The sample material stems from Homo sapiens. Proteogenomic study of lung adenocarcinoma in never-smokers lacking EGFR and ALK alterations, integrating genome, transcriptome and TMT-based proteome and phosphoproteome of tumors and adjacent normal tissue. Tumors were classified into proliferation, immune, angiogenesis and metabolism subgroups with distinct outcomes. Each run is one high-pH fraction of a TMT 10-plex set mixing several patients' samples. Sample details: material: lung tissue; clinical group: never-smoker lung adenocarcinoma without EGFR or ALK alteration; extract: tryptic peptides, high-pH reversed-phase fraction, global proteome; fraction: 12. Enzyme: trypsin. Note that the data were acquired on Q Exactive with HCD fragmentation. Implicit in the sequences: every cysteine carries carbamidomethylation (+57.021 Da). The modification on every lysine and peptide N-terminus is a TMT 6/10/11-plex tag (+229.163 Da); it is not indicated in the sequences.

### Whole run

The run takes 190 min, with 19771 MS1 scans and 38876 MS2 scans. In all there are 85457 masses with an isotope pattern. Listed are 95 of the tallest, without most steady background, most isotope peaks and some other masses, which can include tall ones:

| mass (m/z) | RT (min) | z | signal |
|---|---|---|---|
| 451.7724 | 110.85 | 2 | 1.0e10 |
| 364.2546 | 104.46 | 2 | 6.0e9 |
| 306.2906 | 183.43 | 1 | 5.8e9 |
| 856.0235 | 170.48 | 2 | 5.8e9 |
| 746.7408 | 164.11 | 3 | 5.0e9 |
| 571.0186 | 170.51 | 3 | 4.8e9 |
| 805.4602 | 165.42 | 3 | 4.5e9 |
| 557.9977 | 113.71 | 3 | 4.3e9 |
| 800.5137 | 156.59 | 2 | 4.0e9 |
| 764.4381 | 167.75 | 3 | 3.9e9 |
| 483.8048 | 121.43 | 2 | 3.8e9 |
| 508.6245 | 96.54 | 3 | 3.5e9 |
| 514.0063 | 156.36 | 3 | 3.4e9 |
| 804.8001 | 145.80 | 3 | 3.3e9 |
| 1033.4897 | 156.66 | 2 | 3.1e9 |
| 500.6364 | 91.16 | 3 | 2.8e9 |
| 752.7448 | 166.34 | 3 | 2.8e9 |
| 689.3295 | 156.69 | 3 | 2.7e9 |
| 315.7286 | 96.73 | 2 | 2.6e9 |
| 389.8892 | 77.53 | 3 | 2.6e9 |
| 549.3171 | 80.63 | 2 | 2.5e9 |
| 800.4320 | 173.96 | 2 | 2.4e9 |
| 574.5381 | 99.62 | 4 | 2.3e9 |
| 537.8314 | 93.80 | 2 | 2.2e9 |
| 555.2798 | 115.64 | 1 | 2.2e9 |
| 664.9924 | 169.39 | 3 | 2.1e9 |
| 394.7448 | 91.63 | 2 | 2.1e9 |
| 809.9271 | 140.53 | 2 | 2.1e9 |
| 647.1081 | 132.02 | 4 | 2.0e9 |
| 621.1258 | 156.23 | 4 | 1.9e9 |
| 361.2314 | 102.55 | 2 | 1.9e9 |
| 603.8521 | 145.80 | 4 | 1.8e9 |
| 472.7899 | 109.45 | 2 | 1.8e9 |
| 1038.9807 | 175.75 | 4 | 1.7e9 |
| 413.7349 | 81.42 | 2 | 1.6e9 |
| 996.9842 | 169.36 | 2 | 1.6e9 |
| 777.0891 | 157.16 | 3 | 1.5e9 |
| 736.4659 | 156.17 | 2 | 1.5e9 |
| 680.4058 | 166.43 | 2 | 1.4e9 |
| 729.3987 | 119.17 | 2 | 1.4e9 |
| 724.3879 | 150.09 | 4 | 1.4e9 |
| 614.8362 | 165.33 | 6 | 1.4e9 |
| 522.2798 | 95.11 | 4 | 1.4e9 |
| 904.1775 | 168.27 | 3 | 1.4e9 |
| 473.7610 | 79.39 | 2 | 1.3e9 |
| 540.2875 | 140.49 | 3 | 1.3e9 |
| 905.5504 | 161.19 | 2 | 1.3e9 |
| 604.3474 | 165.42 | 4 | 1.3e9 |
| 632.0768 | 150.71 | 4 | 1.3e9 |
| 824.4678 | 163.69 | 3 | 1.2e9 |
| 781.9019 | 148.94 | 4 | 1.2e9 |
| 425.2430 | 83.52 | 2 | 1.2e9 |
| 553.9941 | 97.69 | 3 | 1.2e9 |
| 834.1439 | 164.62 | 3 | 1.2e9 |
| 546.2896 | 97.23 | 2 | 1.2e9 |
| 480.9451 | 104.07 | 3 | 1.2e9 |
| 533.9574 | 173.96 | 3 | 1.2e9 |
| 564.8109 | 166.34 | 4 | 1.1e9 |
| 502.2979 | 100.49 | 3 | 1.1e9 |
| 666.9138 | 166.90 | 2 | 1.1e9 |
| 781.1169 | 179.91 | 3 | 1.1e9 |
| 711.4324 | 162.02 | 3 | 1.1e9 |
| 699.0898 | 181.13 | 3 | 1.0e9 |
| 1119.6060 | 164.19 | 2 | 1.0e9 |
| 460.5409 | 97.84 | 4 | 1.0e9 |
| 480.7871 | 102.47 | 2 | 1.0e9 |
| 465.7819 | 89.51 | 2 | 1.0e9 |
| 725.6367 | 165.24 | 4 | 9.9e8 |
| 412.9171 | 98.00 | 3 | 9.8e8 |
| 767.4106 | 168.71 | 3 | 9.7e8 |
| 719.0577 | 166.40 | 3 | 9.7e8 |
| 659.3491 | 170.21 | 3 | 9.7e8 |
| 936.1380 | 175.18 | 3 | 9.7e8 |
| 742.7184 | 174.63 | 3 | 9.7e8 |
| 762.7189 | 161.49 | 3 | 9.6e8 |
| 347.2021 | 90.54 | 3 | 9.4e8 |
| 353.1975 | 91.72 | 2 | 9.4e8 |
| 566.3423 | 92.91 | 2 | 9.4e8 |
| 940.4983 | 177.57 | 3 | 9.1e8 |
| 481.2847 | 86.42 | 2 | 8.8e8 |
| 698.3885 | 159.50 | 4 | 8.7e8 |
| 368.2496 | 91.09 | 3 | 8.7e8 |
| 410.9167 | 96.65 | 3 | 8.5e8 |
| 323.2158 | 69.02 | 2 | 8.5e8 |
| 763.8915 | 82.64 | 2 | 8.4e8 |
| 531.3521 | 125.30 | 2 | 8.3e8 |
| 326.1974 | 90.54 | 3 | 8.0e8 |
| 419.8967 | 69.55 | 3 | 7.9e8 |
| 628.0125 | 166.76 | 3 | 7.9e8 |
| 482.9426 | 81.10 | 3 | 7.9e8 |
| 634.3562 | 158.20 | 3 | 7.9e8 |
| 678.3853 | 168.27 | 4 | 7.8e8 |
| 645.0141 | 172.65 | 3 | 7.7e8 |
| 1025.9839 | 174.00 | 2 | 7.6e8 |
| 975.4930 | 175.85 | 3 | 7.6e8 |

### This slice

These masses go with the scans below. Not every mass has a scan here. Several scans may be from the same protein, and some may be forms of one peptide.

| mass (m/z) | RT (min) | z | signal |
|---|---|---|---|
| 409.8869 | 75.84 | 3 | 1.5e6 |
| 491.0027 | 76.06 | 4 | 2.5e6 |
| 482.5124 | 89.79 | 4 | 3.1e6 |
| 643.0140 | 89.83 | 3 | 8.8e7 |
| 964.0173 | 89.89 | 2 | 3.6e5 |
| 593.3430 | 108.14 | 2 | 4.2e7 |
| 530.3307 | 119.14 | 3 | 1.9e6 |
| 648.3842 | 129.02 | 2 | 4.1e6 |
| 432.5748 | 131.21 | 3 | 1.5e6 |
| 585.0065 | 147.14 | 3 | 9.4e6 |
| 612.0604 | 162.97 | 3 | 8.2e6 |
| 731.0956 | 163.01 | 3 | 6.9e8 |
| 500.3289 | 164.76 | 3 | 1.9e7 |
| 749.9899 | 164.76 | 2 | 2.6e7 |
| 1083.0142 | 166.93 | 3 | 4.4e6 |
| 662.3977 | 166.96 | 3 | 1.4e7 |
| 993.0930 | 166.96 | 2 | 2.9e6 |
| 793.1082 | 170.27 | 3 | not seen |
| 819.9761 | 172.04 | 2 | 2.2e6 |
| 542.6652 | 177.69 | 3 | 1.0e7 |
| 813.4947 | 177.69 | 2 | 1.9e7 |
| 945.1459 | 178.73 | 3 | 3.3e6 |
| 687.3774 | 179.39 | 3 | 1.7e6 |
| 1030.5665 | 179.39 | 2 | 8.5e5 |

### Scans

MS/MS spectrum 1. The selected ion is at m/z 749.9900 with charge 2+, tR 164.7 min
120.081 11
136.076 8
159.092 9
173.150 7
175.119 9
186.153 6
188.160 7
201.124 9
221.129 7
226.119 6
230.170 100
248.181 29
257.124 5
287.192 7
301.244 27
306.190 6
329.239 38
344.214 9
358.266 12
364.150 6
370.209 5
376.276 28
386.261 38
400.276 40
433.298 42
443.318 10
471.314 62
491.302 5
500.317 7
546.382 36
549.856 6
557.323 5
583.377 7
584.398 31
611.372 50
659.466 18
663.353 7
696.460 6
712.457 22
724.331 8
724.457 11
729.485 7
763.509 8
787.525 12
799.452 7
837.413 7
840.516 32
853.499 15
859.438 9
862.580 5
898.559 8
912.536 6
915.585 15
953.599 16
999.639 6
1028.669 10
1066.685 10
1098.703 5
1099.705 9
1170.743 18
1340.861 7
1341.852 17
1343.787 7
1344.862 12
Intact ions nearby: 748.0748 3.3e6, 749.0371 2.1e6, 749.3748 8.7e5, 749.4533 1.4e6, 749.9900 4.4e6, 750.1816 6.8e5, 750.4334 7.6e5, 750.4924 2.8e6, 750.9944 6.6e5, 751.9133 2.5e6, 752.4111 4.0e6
Peptide: VAAIQQILGK
Confidence: very strong
Lower-ranked matches: n/a
Fragment ions: intact tag 230.170, b3 471.314, y2 433.298, b2 400.276, b1 329.239, y3 546.382, b6 840.516, b4 584.398, y1 376.276, a1 301.244, b5 712.457, y4 659.466, y9 1170.743, b7 953.599, y6 915.585, y1-18 358.266, y5 787.525, a3 443.318, b8 1066.685, y7 1028.669, y8 1099.705, y6-17 898.559, IQQ internal 370.209, QQ internal 257.124

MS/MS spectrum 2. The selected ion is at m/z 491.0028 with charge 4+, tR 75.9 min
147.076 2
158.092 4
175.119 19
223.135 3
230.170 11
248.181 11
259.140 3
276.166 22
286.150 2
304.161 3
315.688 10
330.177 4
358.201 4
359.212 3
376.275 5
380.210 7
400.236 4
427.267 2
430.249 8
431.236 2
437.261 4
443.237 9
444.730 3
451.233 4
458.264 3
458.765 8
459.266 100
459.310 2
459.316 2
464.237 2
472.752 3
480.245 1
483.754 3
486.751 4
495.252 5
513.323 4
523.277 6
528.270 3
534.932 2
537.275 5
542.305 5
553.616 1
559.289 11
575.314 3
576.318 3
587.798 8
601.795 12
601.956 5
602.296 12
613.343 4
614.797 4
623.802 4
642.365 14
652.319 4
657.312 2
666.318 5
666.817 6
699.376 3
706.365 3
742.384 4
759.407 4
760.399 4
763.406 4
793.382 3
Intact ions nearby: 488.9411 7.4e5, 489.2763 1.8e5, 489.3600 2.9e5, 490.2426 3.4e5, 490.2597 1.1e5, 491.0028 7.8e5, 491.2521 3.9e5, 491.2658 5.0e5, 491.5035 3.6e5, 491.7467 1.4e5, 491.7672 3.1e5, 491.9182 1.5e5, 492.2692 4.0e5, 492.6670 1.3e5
Peptide: EAEREGATEEAVRER
Confidence: very strong
Lower-ranked matches: n/a
Fragment ions: y1 175.119, b9^2 13C 602.296, b9^2 601.795, b3 559.289, intact tag 230.170, y5^2 315.688, y3-17 443.237, b2 430.249, y6^2 380.210, b10^2 13C 666.817, y8^2 495.252, y4-17 542.305, b8^2 537.275, b10^2 666.318, y5-17 613.343, y1-17 158.092, y11-18^2 614.797, b4^2 358.201, b6^2 451.233, b7^2 486.751, y6-17 742.384, y11^2 623.802, y6 759.407, y2 304.161, y7^2 444.730, b8-18^2 528.270, b1 359.212, y14-17^2 793.382, b10-18^2 657.312, y14^3 534.932, y2-18 286.150

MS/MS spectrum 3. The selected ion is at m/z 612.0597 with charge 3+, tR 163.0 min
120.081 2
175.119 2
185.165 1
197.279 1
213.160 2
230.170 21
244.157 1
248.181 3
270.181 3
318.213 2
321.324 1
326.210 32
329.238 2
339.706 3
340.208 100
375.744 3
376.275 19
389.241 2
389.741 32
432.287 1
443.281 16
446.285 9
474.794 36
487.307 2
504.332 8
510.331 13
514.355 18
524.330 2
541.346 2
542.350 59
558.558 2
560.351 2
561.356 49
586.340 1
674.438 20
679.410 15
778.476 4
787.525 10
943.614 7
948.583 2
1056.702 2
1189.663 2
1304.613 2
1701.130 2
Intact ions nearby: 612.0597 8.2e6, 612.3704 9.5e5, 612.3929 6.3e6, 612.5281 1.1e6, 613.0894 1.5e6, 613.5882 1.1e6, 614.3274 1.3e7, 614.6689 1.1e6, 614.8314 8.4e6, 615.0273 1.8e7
Peptide: VNVHVLGVLLGQK
Confidence: very strong
Lower-ranked matches: n/a
Fragment ions: b4^2 340.208, b3 542.350, y3 561.356, b7^2 474.794, b5^2 389.741, intact tag 230.170, y4 674.438, y1 376.275, a3 514.355, b2 443.281, b4 679.410, y5 787.525, b6^2 446.285, y2 504.332, y7 943.614, b5 778.476, VLG internal 270.181, y8 1056.702, b7 948.583, b1 329.238, y2-17 487.307, b8^2 524.330, VL internal 213.160, y2-17^2 244.157, VL-28 internal 185.165

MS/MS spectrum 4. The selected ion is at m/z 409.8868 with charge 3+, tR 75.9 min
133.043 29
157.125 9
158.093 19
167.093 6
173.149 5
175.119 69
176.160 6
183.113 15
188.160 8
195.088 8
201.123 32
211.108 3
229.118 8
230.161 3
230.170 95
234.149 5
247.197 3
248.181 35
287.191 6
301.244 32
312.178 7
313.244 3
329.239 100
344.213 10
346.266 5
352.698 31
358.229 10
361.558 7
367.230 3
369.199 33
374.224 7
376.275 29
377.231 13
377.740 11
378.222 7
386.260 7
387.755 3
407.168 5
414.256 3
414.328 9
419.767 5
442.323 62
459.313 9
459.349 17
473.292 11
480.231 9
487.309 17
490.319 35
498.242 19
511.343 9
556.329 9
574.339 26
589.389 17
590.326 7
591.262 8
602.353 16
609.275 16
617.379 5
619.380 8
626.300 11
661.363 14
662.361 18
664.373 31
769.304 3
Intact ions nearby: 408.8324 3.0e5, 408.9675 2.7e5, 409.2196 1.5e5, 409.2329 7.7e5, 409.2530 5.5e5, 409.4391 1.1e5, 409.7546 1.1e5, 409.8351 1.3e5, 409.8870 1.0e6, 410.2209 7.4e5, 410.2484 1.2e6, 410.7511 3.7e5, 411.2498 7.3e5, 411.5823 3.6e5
Peptide: VICQEGHR
Confidence: very strong
Lower-ranked matches: n/a
Fragment ions: b1 329.239, intact tag 230.170, y1 175.119, b2 442.323, y3 369.199, a1 301.244, immonium C(cam) 133.043, y4 498.242, y1-17 158.093, b3 602.353, y5-17 609.275, y5 626.300, y4-18 480.231, a2 414.328, y2 312.178, y6-17 769.304

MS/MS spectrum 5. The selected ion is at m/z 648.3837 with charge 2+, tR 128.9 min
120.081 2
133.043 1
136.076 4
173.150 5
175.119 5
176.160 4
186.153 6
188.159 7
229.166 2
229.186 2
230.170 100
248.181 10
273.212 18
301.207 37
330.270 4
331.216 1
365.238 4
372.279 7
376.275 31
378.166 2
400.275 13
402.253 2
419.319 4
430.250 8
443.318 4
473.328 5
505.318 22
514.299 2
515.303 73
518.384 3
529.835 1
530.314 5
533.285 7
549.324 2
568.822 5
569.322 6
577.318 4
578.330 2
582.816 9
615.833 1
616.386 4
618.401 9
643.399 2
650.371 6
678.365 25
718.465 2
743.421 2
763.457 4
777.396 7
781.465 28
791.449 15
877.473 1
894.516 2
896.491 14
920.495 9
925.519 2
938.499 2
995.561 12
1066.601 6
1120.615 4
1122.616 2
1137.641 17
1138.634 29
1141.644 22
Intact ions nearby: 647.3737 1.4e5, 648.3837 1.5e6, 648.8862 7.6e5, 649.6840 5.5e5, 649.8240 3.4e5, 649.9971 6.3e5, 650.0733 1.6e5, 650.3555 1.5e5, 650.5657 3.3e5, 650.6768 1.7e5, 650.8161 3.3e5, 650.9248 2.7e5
Peptide: AVDYIEK
Confidence: very strong
Lower-ranked matches: n/a
Fragment ions: intact tag 230.170, b3 515.303, b1 301.207, y1 376.275, y4 781.465, b4 678.365, y2 505.318, a1 273.212, b5 791.449, y5 896.491, b2 400.275, y6 995.561, y3 618.401, b6 920.495, a2 372.279, a4 650.371, y4-18 763.457, immonium Y 136.076, VDY internal 378.166

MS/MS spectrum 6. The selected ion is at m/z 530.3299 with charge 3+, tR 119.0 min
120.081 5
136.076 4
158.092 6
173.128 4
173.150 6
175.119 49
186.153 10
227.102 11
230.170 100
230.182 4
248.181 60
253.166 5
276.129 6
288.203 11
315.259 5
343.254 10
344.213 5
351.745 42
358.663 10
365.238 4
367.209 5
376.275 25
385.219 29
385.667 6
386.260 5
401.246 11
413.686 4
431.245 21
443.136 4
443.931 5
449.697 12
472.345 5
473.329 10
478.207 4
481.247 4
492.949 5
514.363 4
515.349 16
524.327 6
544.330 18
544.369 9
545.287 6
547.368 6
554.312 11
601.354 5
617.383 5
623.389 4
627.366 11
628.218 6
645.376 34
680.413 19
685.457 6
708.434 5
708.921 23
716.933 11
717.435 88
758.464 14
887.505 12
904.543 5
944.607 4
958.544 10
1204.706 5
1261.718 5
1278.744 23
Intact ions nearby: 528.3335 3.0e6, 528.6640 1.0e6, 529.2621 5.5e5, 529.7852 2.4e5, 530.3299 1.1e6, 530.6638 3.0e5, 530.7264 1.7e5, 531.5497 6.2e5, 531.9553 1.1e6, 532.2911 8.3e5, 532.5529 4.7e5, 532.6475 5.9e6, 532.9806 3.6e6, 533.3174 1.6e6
Peptide: NSLTLEAVKR
Confidence: very strong
Lower-ranked matches: n/a
Fragment ions: intact tag 230.170, y1 175.119, y4^2 351.745, b4 645.376, b2 431.245, b3 544.330, y2-17 515.349, b5 758.464, b6 887.505, b4-18 627.366, b7 958.544, y4-17 685.457, parent-18^3 524.327, y1-17 158.092, a4 617.383, b1 344.213, y9^2 623.389, y6 944.607, y2-18 514.363

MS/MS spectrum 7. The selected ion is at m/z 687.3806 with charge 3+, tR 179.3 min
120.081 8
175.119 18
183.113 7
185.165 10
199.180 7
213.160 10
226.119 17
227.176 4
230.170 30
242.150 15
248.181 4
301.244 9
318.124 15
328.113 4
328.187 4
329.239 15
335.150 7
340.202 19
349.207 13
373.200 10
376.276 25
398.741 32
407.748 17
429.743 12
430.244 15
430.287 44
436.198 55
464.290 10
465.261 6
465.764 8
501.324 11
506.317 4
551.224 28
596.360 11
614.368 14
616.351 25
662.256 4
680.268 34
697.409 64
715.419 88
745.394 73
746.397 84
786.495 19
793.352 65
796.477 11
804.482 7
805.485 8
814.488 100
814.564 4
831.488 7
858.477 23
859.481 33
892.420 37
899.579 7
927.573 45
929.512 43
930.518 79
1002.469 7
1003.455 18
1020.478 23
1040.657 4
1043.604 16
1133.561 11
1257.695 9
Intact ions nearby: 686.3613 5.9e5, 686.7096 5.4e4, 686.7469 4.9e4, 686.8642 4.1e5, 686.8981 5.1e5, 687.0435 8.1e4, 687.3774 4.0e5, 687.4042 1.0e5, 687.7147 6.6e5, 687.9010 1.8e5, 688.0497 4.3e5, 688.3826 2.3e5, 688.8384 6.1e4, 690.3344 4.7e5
Peptide: VTPSTVLLQVLEDTCR
Confidence: very strong
Lower-ranked matches: n/a
Fragment ions: b6 814.488, b5 715.419, y6 793.352, b5-18 697.409, y3 436.198, b7 927.573, b2 430.287, y7 892.420, y5 680.268, intact tag 230.170, y4 551.224, y8 1020.478, a6 786.495, y8-17 1003.455, y1 175.119, b1 329.239, LQ internal 242.150, y2-17 318.124, b4 614.368, y9 1133.561, b6-18 796.477, b4-18 596.360, VL internal 213.160, VL-28 internal 185.165, a1 301.244, y8-18 1002.469, LL-28 internal 199.180, y2 335.150, a7 899.579, y5-18 662.256, b8 1040.657, LL internal 227.176

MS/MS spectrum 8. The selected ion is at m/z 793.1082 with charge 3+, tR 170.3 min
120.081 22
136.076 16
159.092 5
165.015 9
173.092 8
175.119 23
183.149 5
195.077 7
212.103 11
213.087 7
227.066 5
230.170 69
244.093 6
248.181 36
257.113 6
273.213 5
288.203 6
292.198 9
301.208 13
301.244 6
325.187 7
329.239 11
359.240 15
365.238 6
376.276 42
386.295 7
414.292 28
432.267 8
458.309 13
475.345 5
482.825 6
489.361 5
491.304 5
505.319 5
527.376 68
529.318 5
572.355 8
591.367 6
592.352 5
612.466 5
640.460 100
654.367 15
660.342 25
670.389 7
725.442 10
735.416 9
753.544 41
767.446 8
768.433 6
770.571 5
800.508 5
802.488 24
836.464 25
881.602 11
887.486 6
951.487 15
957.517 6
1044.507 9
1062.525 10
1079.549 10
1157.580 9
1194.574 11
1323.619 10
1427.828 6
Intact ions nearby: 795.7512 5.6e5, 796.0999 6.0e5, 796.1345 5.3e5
Peptide: AILLLQTAEDQDTYNVAIR at M+1
Confidence: very strong
Lower-ranked matches: n/a
Fragment ions: b4 640.460, intact tag 230.170, b3 527.376, b5 753.544, b2 414.292, y7 836.464, y1 175.119, immonium Y 136.076, y8 951.487, y3 359.240, y4 458.309, b1 301.208, y10 1194.574, b6 881.602, y9 1079.549, y11 1323.619, y9-17 1062.525, y6 735.416, TA internal 173.092, y5 572.355, a2 386.295, DQ internal 244.093, y2 288.203, a1 273.213, a4 612.466

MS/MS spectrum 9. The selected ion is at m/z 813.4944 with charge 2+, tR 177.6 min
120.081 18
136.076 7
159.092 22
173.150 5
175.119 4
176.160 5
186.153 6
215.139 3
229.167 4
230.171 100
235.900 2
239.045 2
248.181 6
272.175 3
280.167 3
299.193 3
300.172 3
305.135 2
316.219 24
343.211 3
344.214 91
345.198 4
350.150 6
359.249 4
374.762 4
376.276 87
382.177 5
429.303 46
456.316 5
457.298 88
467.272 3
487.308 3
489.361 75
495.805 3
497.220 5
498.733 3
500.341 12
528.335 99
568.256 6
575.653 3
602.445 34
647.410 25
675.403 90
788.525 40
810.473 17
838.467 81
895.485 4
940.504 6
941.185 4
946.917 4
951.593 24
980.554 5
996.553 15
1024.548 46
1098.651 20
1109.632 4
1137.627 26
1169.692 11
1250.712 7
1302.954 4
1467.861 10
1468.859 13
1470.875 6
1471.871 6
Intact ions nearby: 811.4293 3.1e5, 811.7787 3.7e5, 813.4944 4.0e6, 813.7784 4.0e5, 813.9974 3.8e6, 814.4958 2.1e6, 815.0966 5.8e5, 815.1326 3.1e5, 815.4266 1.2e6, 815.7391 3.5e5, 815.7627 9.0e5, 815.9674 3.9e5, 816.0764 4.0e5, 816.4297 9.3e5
Peptide: NLAFYWILK
Confidence: very strong
Lower-ranked matches: n/a
Fragment ions: intact tag 230.171, b3 528.335, b1 344.214, b4 675.403, b2 457.298, y1 376.276, b5 838.467, y2 489.361, a2 429.303, b6 1024.548, y4 788.525, y3 602.445, b7 1137.627, a4 647.410, y5 951.593, a1 316.219, immonium W 159.092, y6 1098.651, immonium F 120.081, a5 810.473, a6 996.553, a3 500.341, y7 1169.692, immonium Y 136.076, b8 1250.712, YW internal 350.150, AFYW internal 568.256, FYW internal 497.220, AFY internal 382.177, y1-17 359.249, a7 1109.632, WI-28 internal 272.175, WI internal 300.172

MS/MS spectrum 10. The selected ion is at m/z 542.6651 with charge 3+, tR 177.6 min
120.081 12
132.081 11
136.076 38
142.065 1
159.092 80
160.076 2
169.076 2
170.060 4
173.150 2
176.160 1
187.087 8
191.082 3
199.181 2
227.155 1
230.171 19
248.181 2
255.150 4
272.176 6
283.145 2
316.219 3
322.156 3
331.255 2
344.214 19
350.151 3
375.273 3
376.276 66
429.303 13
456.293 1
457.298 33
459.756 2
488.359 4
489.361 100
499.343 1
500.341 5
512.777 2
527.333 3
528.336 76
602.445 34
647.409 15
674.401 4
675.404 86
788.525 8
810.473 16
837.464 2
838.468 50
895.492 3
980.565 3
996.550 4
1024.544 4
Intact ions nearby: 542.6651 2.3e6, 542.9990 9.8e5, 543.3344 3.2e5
The same neutral mass as scan 9, in a different charge state and at about the same time. Recurring here: that scan's b3, b4, b5, b6, y1, y2, y3 and y4.
Peptide: NLAFYWILK
Confidence: very strong
Lower-ranked matches: n/a
Fragment ions: y2 489.361, b4 675.404, immonium W 159.092, b3 528.336, y1 376.276, b5 838.468, immonium Y 136.076, y3 602.445, b2 457.298, b1 344.214, intact tag 230.171, a5 810.473, a4 647.409, a2 429.303, immonium F 120.081, y4 788.525, a3 500.341, b6 1024.544, a6 996.550, YW-28 internal 322.156, YW internal 350.151, a1 316.219

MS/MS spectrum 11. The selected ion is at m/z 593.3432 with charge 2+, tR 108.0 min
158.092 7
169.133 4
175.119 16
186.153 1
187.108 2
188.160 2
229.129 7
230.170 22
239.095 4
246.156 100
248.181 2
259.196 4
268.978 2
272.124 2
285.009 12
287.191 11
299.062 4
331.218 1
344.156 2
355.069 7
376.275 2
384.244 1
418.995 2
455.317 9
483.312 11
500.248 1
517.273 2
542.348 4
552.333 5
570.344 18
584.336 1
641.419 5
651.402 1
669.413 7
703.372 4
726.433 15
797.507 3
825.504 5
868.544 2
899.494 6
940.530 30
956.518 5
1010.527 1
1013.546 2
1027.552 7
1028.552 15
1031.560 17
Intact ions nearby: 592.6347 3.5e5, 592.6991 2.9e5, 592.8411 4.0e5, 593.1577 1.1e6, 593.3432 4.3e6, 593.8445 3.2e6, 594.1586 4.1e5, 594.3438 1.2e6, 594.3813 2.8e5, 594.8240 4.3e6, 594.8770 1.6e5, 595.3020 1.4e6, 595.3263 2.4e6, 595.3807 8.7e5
Peptide: GPVSVGVDAR
Confidence: very strong
Lower-ranked matches: n/a
Fragment ions: y2 246.156, b8 940.530, intact tag 230.170, b4 570.344, y1 175.119, b6 726.433, b1 287.191, b3 483.312, a3 455.317, y1-17 158.092, b5 669.413, y2-17 229.129, y9 899.494, a5 641.419, b7 825.504, b4-18 552.333, a1 259.196, y7 703.372, a4 542.348, a7 797.507, y5 517.273, y3-17 344.156, GVD internal 272.124, VS internal 187.108, b2 384.244, parent-18^2 584.336, y5-17 500.248, b5-18 651.402

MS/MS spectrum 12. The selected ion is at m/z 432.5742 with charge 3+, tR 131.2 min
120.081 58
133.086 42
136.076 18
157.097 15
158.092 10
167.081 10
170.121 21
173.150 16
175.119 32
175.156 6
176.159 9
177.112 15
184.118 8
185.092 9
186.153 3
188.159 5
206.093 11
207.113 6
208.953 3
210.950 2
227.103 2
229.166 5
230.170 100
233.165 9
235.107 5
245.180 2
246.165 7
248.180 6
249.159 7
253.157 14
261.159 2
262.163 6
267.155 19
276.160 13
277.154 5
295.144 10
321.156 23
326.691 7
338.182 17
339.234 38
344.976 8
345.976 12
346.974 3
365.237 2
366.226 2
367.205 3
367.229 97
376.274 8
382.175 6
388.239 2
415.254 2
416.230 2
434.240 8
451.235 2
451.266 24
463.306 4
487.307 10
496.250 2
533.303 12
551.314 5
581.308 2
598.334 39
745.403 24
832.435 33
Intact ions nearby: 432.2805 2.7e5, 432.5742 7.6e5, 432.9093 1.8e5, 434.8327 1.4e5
Peptide: HPSFFLYR
Confidence: very strong
Lower-ranked matches: n/a
Fragment ions: intact tag 230.170, b1 367.229, immonium F 120.081, y4 598.334, a1 339.234, y6 832.435, y1 175.119, y3 451.266, y5 745.403, y2-17 321.156, b3-18^2 267.155, immonium Y 136.076, y2 338.182, PS-28 internal 157.097, b3^2 276.160, b3-18 533.303, FF internal 295.144, y1-17 158.092, PS-18 internal 167.081, PS internal 185.092, FL-28 internal 233.165, b1^2 184.118, y3-17 434.240, LY-28 internal 249.159, SF-28 internal 207.113, SFF internal 382.175, b3 551.314, LY internal 277.154, SF internal 235.107, FL internal 261.159, y4-17 581.308

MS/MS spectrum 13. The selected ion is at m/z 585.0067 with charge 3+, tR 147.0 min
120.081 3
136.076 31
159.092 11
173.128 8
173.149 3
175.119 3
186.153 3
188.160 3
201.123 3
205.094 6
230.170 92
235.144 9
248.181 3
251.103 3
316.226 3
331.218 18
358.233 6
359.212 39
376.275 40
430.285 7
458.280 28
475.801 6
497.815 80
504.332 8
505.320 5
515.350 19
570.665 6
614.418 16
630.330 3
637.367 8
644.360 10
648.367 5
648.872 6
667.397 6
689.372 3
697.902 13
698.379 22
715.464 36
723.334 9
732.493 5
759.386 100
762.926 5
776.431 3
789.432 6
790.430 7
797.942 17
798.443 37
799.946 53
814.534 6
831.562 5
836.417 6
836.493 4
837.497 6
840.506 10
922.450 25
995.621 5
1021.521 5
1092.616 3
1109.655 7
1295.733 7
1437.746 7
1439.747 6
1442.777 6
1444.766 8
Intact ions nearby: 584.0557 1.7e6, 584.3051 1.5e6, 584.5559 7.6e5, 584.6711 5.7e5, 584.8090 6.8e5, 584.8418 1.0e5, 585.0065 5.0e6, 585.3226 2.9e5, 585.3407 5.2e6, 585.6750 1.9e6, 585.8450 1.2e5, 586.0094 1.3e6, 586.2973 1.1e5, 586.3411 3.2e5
Peptide: EVWDYVTVRK
Confidence: very strong
Lower-ranked matches: n/a
Fragment ions: b4 759.386, intact tag 230.170, y6^2 497.815, y1 376.275, b1 359.212, y4-17 715.464, immonium Y 136.076, b2 458.280, b5 922.450, y2-17 515.350, a1 331.218, y3-17 614.418, y9^2 697.902, immonium W 159.092, b3 644.360, VT-28 internal 173.128, a2 430.285, y7 1109.655, y8 1295.733, y4-17^2 358.233, y5-17 814.534, y8^2 13C 648.872, b6 1021.521, y8^2 648.367, y5 831.562, y4 732.493, VT internal 201.123, b9^2 689.372, y3^2 316.226, y7-17 1092.616

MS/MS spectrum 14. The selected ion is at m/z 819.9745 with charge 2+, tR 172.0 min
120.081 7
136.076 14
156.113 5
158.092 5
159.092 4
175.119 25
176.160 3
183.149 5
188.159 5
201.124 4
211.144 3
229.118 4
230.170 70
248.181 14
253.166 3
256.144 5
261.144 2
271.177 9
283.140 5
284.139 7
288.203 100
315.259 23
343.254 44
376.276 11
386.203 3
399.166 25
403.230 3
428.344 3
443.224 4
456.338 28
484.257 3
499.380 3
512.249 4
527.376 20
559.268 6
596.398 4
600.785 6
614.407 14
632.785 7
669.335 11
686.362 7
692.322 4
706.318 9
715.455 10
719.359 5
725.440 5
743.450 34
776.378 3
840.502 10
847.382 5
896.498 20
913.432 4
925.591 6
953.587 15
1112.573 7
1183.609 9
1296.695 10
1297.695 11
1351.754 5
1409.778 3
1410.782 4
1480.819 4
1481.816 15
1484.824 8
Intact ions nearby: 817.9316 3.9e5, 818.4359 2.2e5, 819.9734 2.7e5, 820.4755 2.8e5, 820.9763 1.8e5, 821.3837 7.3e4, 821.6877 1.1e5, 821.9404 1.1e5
Peptide: LLASEPLPWDLR
Confidence: very strong
Lower-ranked matches: n/a
Fragment ions: y2 288.203, intact tag 230.170, b1 343.254, b5 743.450, b2 456.338, y1 175.119, PWD internal 399.166, a1 315.259, b3 527.376, y7 896.498, b7 953.587, b4 614.407, y11 13C 1297.695, y5-17 669.335, a5 715.455, y11 1296.695, b6 840.502, y2-17 271.177, y10 1183.609, PW internal 284.139, y9 1112.573, y5 686.362, a7 925.591, y1-17 158.092, PW-28 internal 256.144, b5-18 725.440, b10 1351.754, PL-28 internal 183.149, DL-28 internal 201.124, LPWD internal 512.249, immonium W 159.092, b4-18 596.398, DL internal 229.118, a2 428.344, a3 499.380, PL internal 211.144, y3 403.230, y3-17 386.203

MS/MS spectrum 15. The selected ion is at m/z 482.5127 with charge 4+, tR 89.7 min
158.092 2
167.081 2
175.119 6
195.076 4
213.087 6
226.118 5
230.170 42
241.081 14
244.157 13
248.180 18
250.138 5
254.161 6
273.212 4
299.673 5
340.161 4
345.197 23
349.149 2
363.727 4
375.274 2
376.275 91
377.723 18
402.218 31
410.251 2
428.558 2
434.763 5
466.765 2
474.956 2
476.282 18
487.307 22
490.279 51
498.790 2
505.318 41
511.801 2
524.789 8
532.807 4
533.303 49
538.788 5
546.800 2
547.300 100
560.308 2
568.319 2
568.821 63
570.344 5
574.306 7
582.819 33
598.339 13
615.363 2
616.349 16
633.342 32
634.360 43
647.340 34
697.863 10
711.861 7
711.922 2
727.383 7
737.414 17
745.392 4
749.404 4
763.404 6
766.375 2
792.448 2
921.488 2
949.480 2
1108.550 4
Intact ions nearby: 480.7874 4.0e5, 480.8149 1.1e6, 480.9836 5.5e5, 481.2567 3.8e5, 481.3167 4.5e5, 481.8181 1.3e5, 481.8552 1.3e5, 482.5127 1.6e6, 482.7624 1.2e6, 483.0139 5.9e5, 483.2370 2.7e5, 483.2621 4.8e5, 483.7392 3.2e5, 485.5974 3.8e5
Peptide: DGPVRPQNAEEEK
Confidence: very strong
Lower-ranked matches: n/a
Fragment ions: b8^2 547.300, y1 376.275, b7^2 490.279, y3 634.360, intact tag 230.170, y2 505.318, b10^2 647.340, b9^2 582.819, b2 402.218, b1 345.197, y2-18 487.307, b5^2 377.723, b5-17 737.414, y3-18 616.349, y2-18^2 244.157, b4 598.339, b11^2 711.861, b9-17^2 574.306, RP internal 254.161, y4 763.404, b8-17^2 538.788, a4 570.344, PQ internal 226.118, y4-18 745.392, PQN internal 340.161, GPVR internal 410.251

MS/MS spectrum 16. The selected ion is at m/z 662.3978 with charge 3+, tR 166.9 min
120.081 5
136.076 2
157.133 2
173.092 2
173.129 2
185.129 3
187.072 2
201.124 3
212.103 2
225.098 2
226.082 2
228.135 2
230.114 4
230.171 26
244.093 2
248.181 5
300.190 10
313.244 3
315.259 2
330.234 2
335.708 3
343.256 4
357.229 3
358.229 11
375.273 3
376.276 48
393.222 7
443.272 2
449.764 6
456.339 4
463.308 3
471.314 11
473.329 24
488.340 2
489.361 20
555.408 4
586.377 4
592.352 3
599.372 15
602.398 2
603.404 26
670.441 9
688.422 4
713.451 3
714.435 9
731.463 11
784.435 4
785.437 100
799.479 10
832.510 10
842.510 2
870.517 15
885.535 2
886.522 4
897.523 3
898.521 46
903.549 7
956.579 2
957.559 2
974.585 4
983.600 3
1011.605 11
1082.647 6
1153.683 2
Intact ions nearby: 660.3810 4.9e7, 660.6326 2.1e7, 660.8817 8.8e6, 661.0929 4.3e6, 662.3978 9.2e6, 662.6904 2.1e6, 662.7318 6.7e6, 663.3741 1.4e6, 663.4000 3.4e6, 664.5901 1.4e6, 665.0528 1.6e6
Peptide: QLQADILAATQNLK
Confidence: very strong
Lower-ranked matches: n/a
Fragment ions: b5 785.437, y1 376.276, b6 898.521, intact tag 230.171, y3 603.404, y2 489.361, b3 599.372, b1 358.229, b7 1011.605, b2 471.314, y4 731.463, y5 832.510, y4-17 714.435, y6 903.549, b8 1082.647, TQ internal 230.114, y7 974.585, y6-17 886.522, y3-17 586.377, LA internal 185.129, y4-18 713.451, y6-18 885.535, y7-17 957.559, AD internal 187.072, b9 1153.683, LA-28 internal 157.133, a1 330.234, y6-18^2 443.272, NL internal 228.135, y7-18 956.579, TQ-18 internal 212.103, AT internal 173.092

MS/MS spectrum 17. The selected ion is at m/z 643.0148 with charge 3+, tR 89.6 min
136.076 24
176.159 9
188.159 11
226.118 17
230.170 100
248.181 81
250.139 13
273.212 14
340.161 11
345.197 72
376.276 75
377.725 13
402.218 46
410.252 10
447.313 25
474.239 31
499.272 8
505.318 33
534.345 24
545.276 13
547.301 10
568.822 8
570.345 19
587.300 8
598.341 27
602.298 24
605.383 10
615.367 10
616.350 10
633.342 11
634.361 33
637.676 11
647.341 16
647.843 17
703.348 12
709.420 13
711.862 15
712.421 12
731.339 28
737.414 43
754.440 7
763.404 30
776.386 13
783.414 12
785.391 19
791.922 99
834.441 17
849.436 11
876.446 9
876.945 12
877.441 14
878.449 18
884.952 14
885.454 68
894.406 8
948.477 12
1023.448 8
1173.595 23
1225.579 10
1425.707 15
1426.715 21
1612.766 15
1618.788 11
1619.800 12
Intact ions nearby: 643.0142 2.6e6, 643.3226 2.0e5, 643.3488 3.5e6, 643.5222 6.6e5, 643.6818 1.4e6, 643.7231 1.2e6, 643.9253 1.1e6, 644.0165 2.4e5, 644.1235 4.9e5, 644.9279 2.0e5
Same neutral mass as scan 15, at another charge and at about the same time. Recurring here: scan 15's b5^2, b8^2, b10^2, b11^2, y1, y2, y3 and y4.
Peptide: DGPVRPQNAEEEK
Confidence: very strong
Lower-ranked matches: n/a
Fragment ions: intact tag 230.170, y12^2 791.922, y1 376.276, b1 345.197, b2 402.218, b5-17 737.414, y2 505.318, y3 634.361, y4 763.404, b4 598.341, y8 1173.595, a4 570.345, y5 834.441, PQ internal 226.118, b10^2 13C 647.843, b10^2 647.341, b11^2 711.862, b5^2 377.725, b12^2 776.386, y6 948.477, b11-17^2 703.348, y12-17^2 783.414, PQN internal 340.161, y3-18 616.350, GPVR internal 410.252, b8^2 547.301, y8^2 587.300, b3 499.272, b5 754.440

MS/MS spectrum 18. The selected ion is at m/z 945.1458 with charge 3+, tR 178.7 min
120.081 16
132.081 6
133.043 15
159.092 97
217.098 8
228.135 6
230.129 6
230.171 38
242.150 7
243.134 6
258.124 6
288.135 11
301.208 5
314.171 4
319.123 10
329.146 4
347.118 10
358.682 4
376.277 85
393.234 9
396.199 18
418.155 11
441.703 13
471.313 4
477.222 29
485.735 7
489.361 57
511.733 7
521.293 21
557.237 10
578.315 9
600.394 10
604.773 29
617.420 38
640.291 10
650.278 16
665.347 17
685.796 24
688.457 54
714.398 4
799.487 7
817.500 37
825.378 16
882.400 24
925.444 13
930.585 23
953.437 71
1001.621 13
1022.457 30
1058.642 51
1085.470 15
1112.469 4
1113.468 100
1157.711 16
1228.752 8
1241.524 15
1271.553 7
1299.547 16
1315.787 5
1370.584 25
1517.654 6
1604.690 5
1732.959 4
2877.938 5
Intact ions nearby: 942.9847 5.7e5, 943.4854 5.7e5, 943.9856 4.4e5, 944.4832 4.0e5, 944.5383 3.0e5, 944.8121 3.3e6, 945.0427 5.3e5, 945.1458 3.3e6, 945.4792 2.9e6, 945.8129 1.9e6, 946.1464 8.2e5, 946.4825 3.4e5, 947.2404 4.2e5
Peptide: YQGSCGACWAFSAVGALEAQLK at M+1
Confidence: very strong
Lower-ranked matches: n/a
Fragment ions: b8 1113.468, immonium W 159.092, y1 376.277, b7 953.437, y2 489.361, y4 688.457, y8 1058.642, intact tag 230.171, y3 617.420, y5 817.500, b10 1370.584, b6 882.400, y6 930.585, b2 521.293, b4 665.347, y9 1157.711, immonium F 120.081, b5 825.378, b9 1299.547, immonium C(cam) 133.043, a8 1085.470, a7 925.444, y7 1001.621, ACW internal 418.155, CW internal 347.118, y3-17 600.394, CW-28 internal 319.123, b1 393.234, b3 578.315, y10 1228.752, a9 1271.553, y5-18 799.487, QL internal 242.150, WA internal 258.124, AVG internal 228.135, LE internal 243.134, b11 1517.654, WA-28 internal 230.129, y11 1315.787, b12 1604.690, ALE internal 314.171, EAQ internal 329.146

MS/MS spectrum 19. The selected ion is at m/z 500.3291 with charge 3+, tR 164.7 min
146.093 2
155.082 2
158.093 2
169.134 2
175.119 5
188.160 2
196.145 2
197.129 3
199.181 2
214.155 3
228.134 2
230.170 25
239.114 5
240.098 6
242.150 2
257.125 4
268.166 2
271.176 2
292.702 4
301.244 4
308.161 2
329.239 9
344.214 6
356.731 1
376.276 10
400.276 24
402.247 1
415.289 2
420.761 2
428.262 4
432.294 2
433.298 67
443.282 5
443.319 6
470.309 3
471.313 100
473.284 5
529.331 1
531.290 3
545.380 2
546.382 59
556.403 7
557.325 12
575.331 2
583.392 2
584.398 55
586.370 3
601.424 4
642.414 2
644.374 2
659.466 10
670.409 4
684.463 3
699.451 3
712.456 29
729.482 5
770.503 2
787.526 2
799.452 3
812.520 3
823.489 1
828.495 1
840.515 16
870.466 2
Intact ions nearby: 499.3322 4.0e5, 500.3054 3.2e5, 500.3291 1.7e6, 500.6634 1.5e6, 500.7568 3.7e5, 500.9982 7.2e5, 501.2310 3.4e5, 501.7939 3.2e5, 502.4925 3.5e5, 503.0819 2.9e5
The same neutral mass as scan 1, at another charge and at about the same time. Shared peaks include that scan's b4, b5, b6, y1, y2, y3, y4 and y5.
Peptide: VAAIQQILGK
Confidence: very strong
Lower-ranked matches: n/a
Fragment ions: b3 471.313, y2 433.298, y3 546.382, b4 584.398, b5 712.456, intact tag 230.170, b2 400.276, b6 840.515, y1 376.276, y4 659.466, b1 329.239, a4 556.403, a3 443.319, a1 301.244, QQ internal 257.125, a5 684.463, a6 812.520, IQ-28 internal 214.155, y5 787.526, IQ internal 242.150, y2-18 415.289, y5-17 770.503, b6-17 823.489

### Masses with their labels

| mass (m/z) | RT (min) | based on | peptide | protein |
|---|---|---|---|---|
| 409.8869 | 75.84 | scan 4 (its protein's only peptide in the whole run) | VICQEGHR | ZNFX1 (rests on one peptide) |
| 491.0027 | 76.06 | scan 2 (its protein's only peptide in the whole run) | EAEREGATEEAVRER | MRI1 (rests on one peptide) |
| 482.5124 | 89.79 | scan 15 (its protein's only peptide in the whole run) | DGPVRPQNAEEEK | SLC39A7 (rests on one peptide) |
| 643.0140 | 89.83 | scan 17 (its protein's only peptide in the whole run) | DGPVRPQNAEEEK | SLC39A7 (rests on one peptide) |
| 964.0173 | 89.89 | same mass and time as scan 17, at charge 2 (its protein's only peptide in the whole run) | DGPVRPQNAEEEK | SLC39A7 (rests on one peptide) |
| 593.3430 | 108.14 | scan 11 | GPVSVGVDAR | CTSS |
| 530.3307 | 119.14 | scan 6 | NSLTLEAVKR | PGM2 |
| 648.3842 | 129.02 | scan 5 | AVDYIEK | SKIC3 |
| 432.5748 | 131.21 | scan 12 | HPSFFLYR | CTSS |
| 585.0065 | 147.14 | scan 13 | EVWDYVTVRK | SCPEP1 |
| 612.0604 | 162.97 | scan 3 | VNVHVLGVLLGQK | SKIC3 |
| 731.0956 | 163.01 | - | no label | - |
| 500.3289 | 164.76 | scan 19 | VAAIQQILGK | SKIC3 |
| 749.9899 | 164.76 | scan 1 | VAAIQQILGK | SKIC3 |
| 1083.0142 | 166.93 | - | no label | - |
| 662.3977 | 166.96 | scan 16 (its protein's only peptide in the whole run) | QLQADILAATQNLK | TMEM119 (rests on one peptide) |
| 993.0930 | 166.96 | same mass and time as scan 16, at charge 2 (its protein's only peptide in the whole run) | QLQADILAATQNLK | TMEM119 (rests on one peptide) |
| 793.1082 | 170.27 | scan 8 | AILLLQTAEDQDTYNVAIR at M+1 | SKIC3 |
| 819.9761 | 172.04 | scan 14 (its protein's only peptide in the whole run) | LLASEPLPWDLR | RIPK4 (rests on one peptide) |
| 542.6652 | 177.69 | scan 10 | NLAFYWILK | SCPEP1 |
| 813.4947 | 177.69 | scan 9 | NLAFYWILK | SCPEP1 |
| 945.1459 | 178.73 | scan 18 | YQGSCGACWAFSAVGALEAQLK at M+1 | CTSS |
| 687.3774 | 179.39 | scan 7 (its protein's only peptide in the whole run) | VTPSTVLLQVLEDTCR | ASPSCR1 (rests on one peptide) |
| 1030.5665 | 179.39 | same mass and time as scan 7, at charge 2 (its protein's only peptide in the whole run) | VTPSTVLLQVLEDTCR | ASPSCR1 (rests on one peptide) |

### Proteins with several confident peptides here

- Scans 1, 3, 5, 8 and 19: 4 peptides of Superkiller complex protein 3 (SKIC3, Q6PGP7). These scans cover residues 638-647, 692-698, 735-747 and 1006-1024 of its 1564 residues.
- Scans 9, 10 and 13: 2 peptides of Retinoid-inducible serine carboxypeptidase (SCPEP1, Q9HB40). These scans cover residues 38-47 and 420-428 of its 452 residues.
- Scans 11, 12 and 18: 3 peptides of Cathepsin S (CTSS, P25774). These scans cover residues 132-153 and 246-263 of its 331 residues.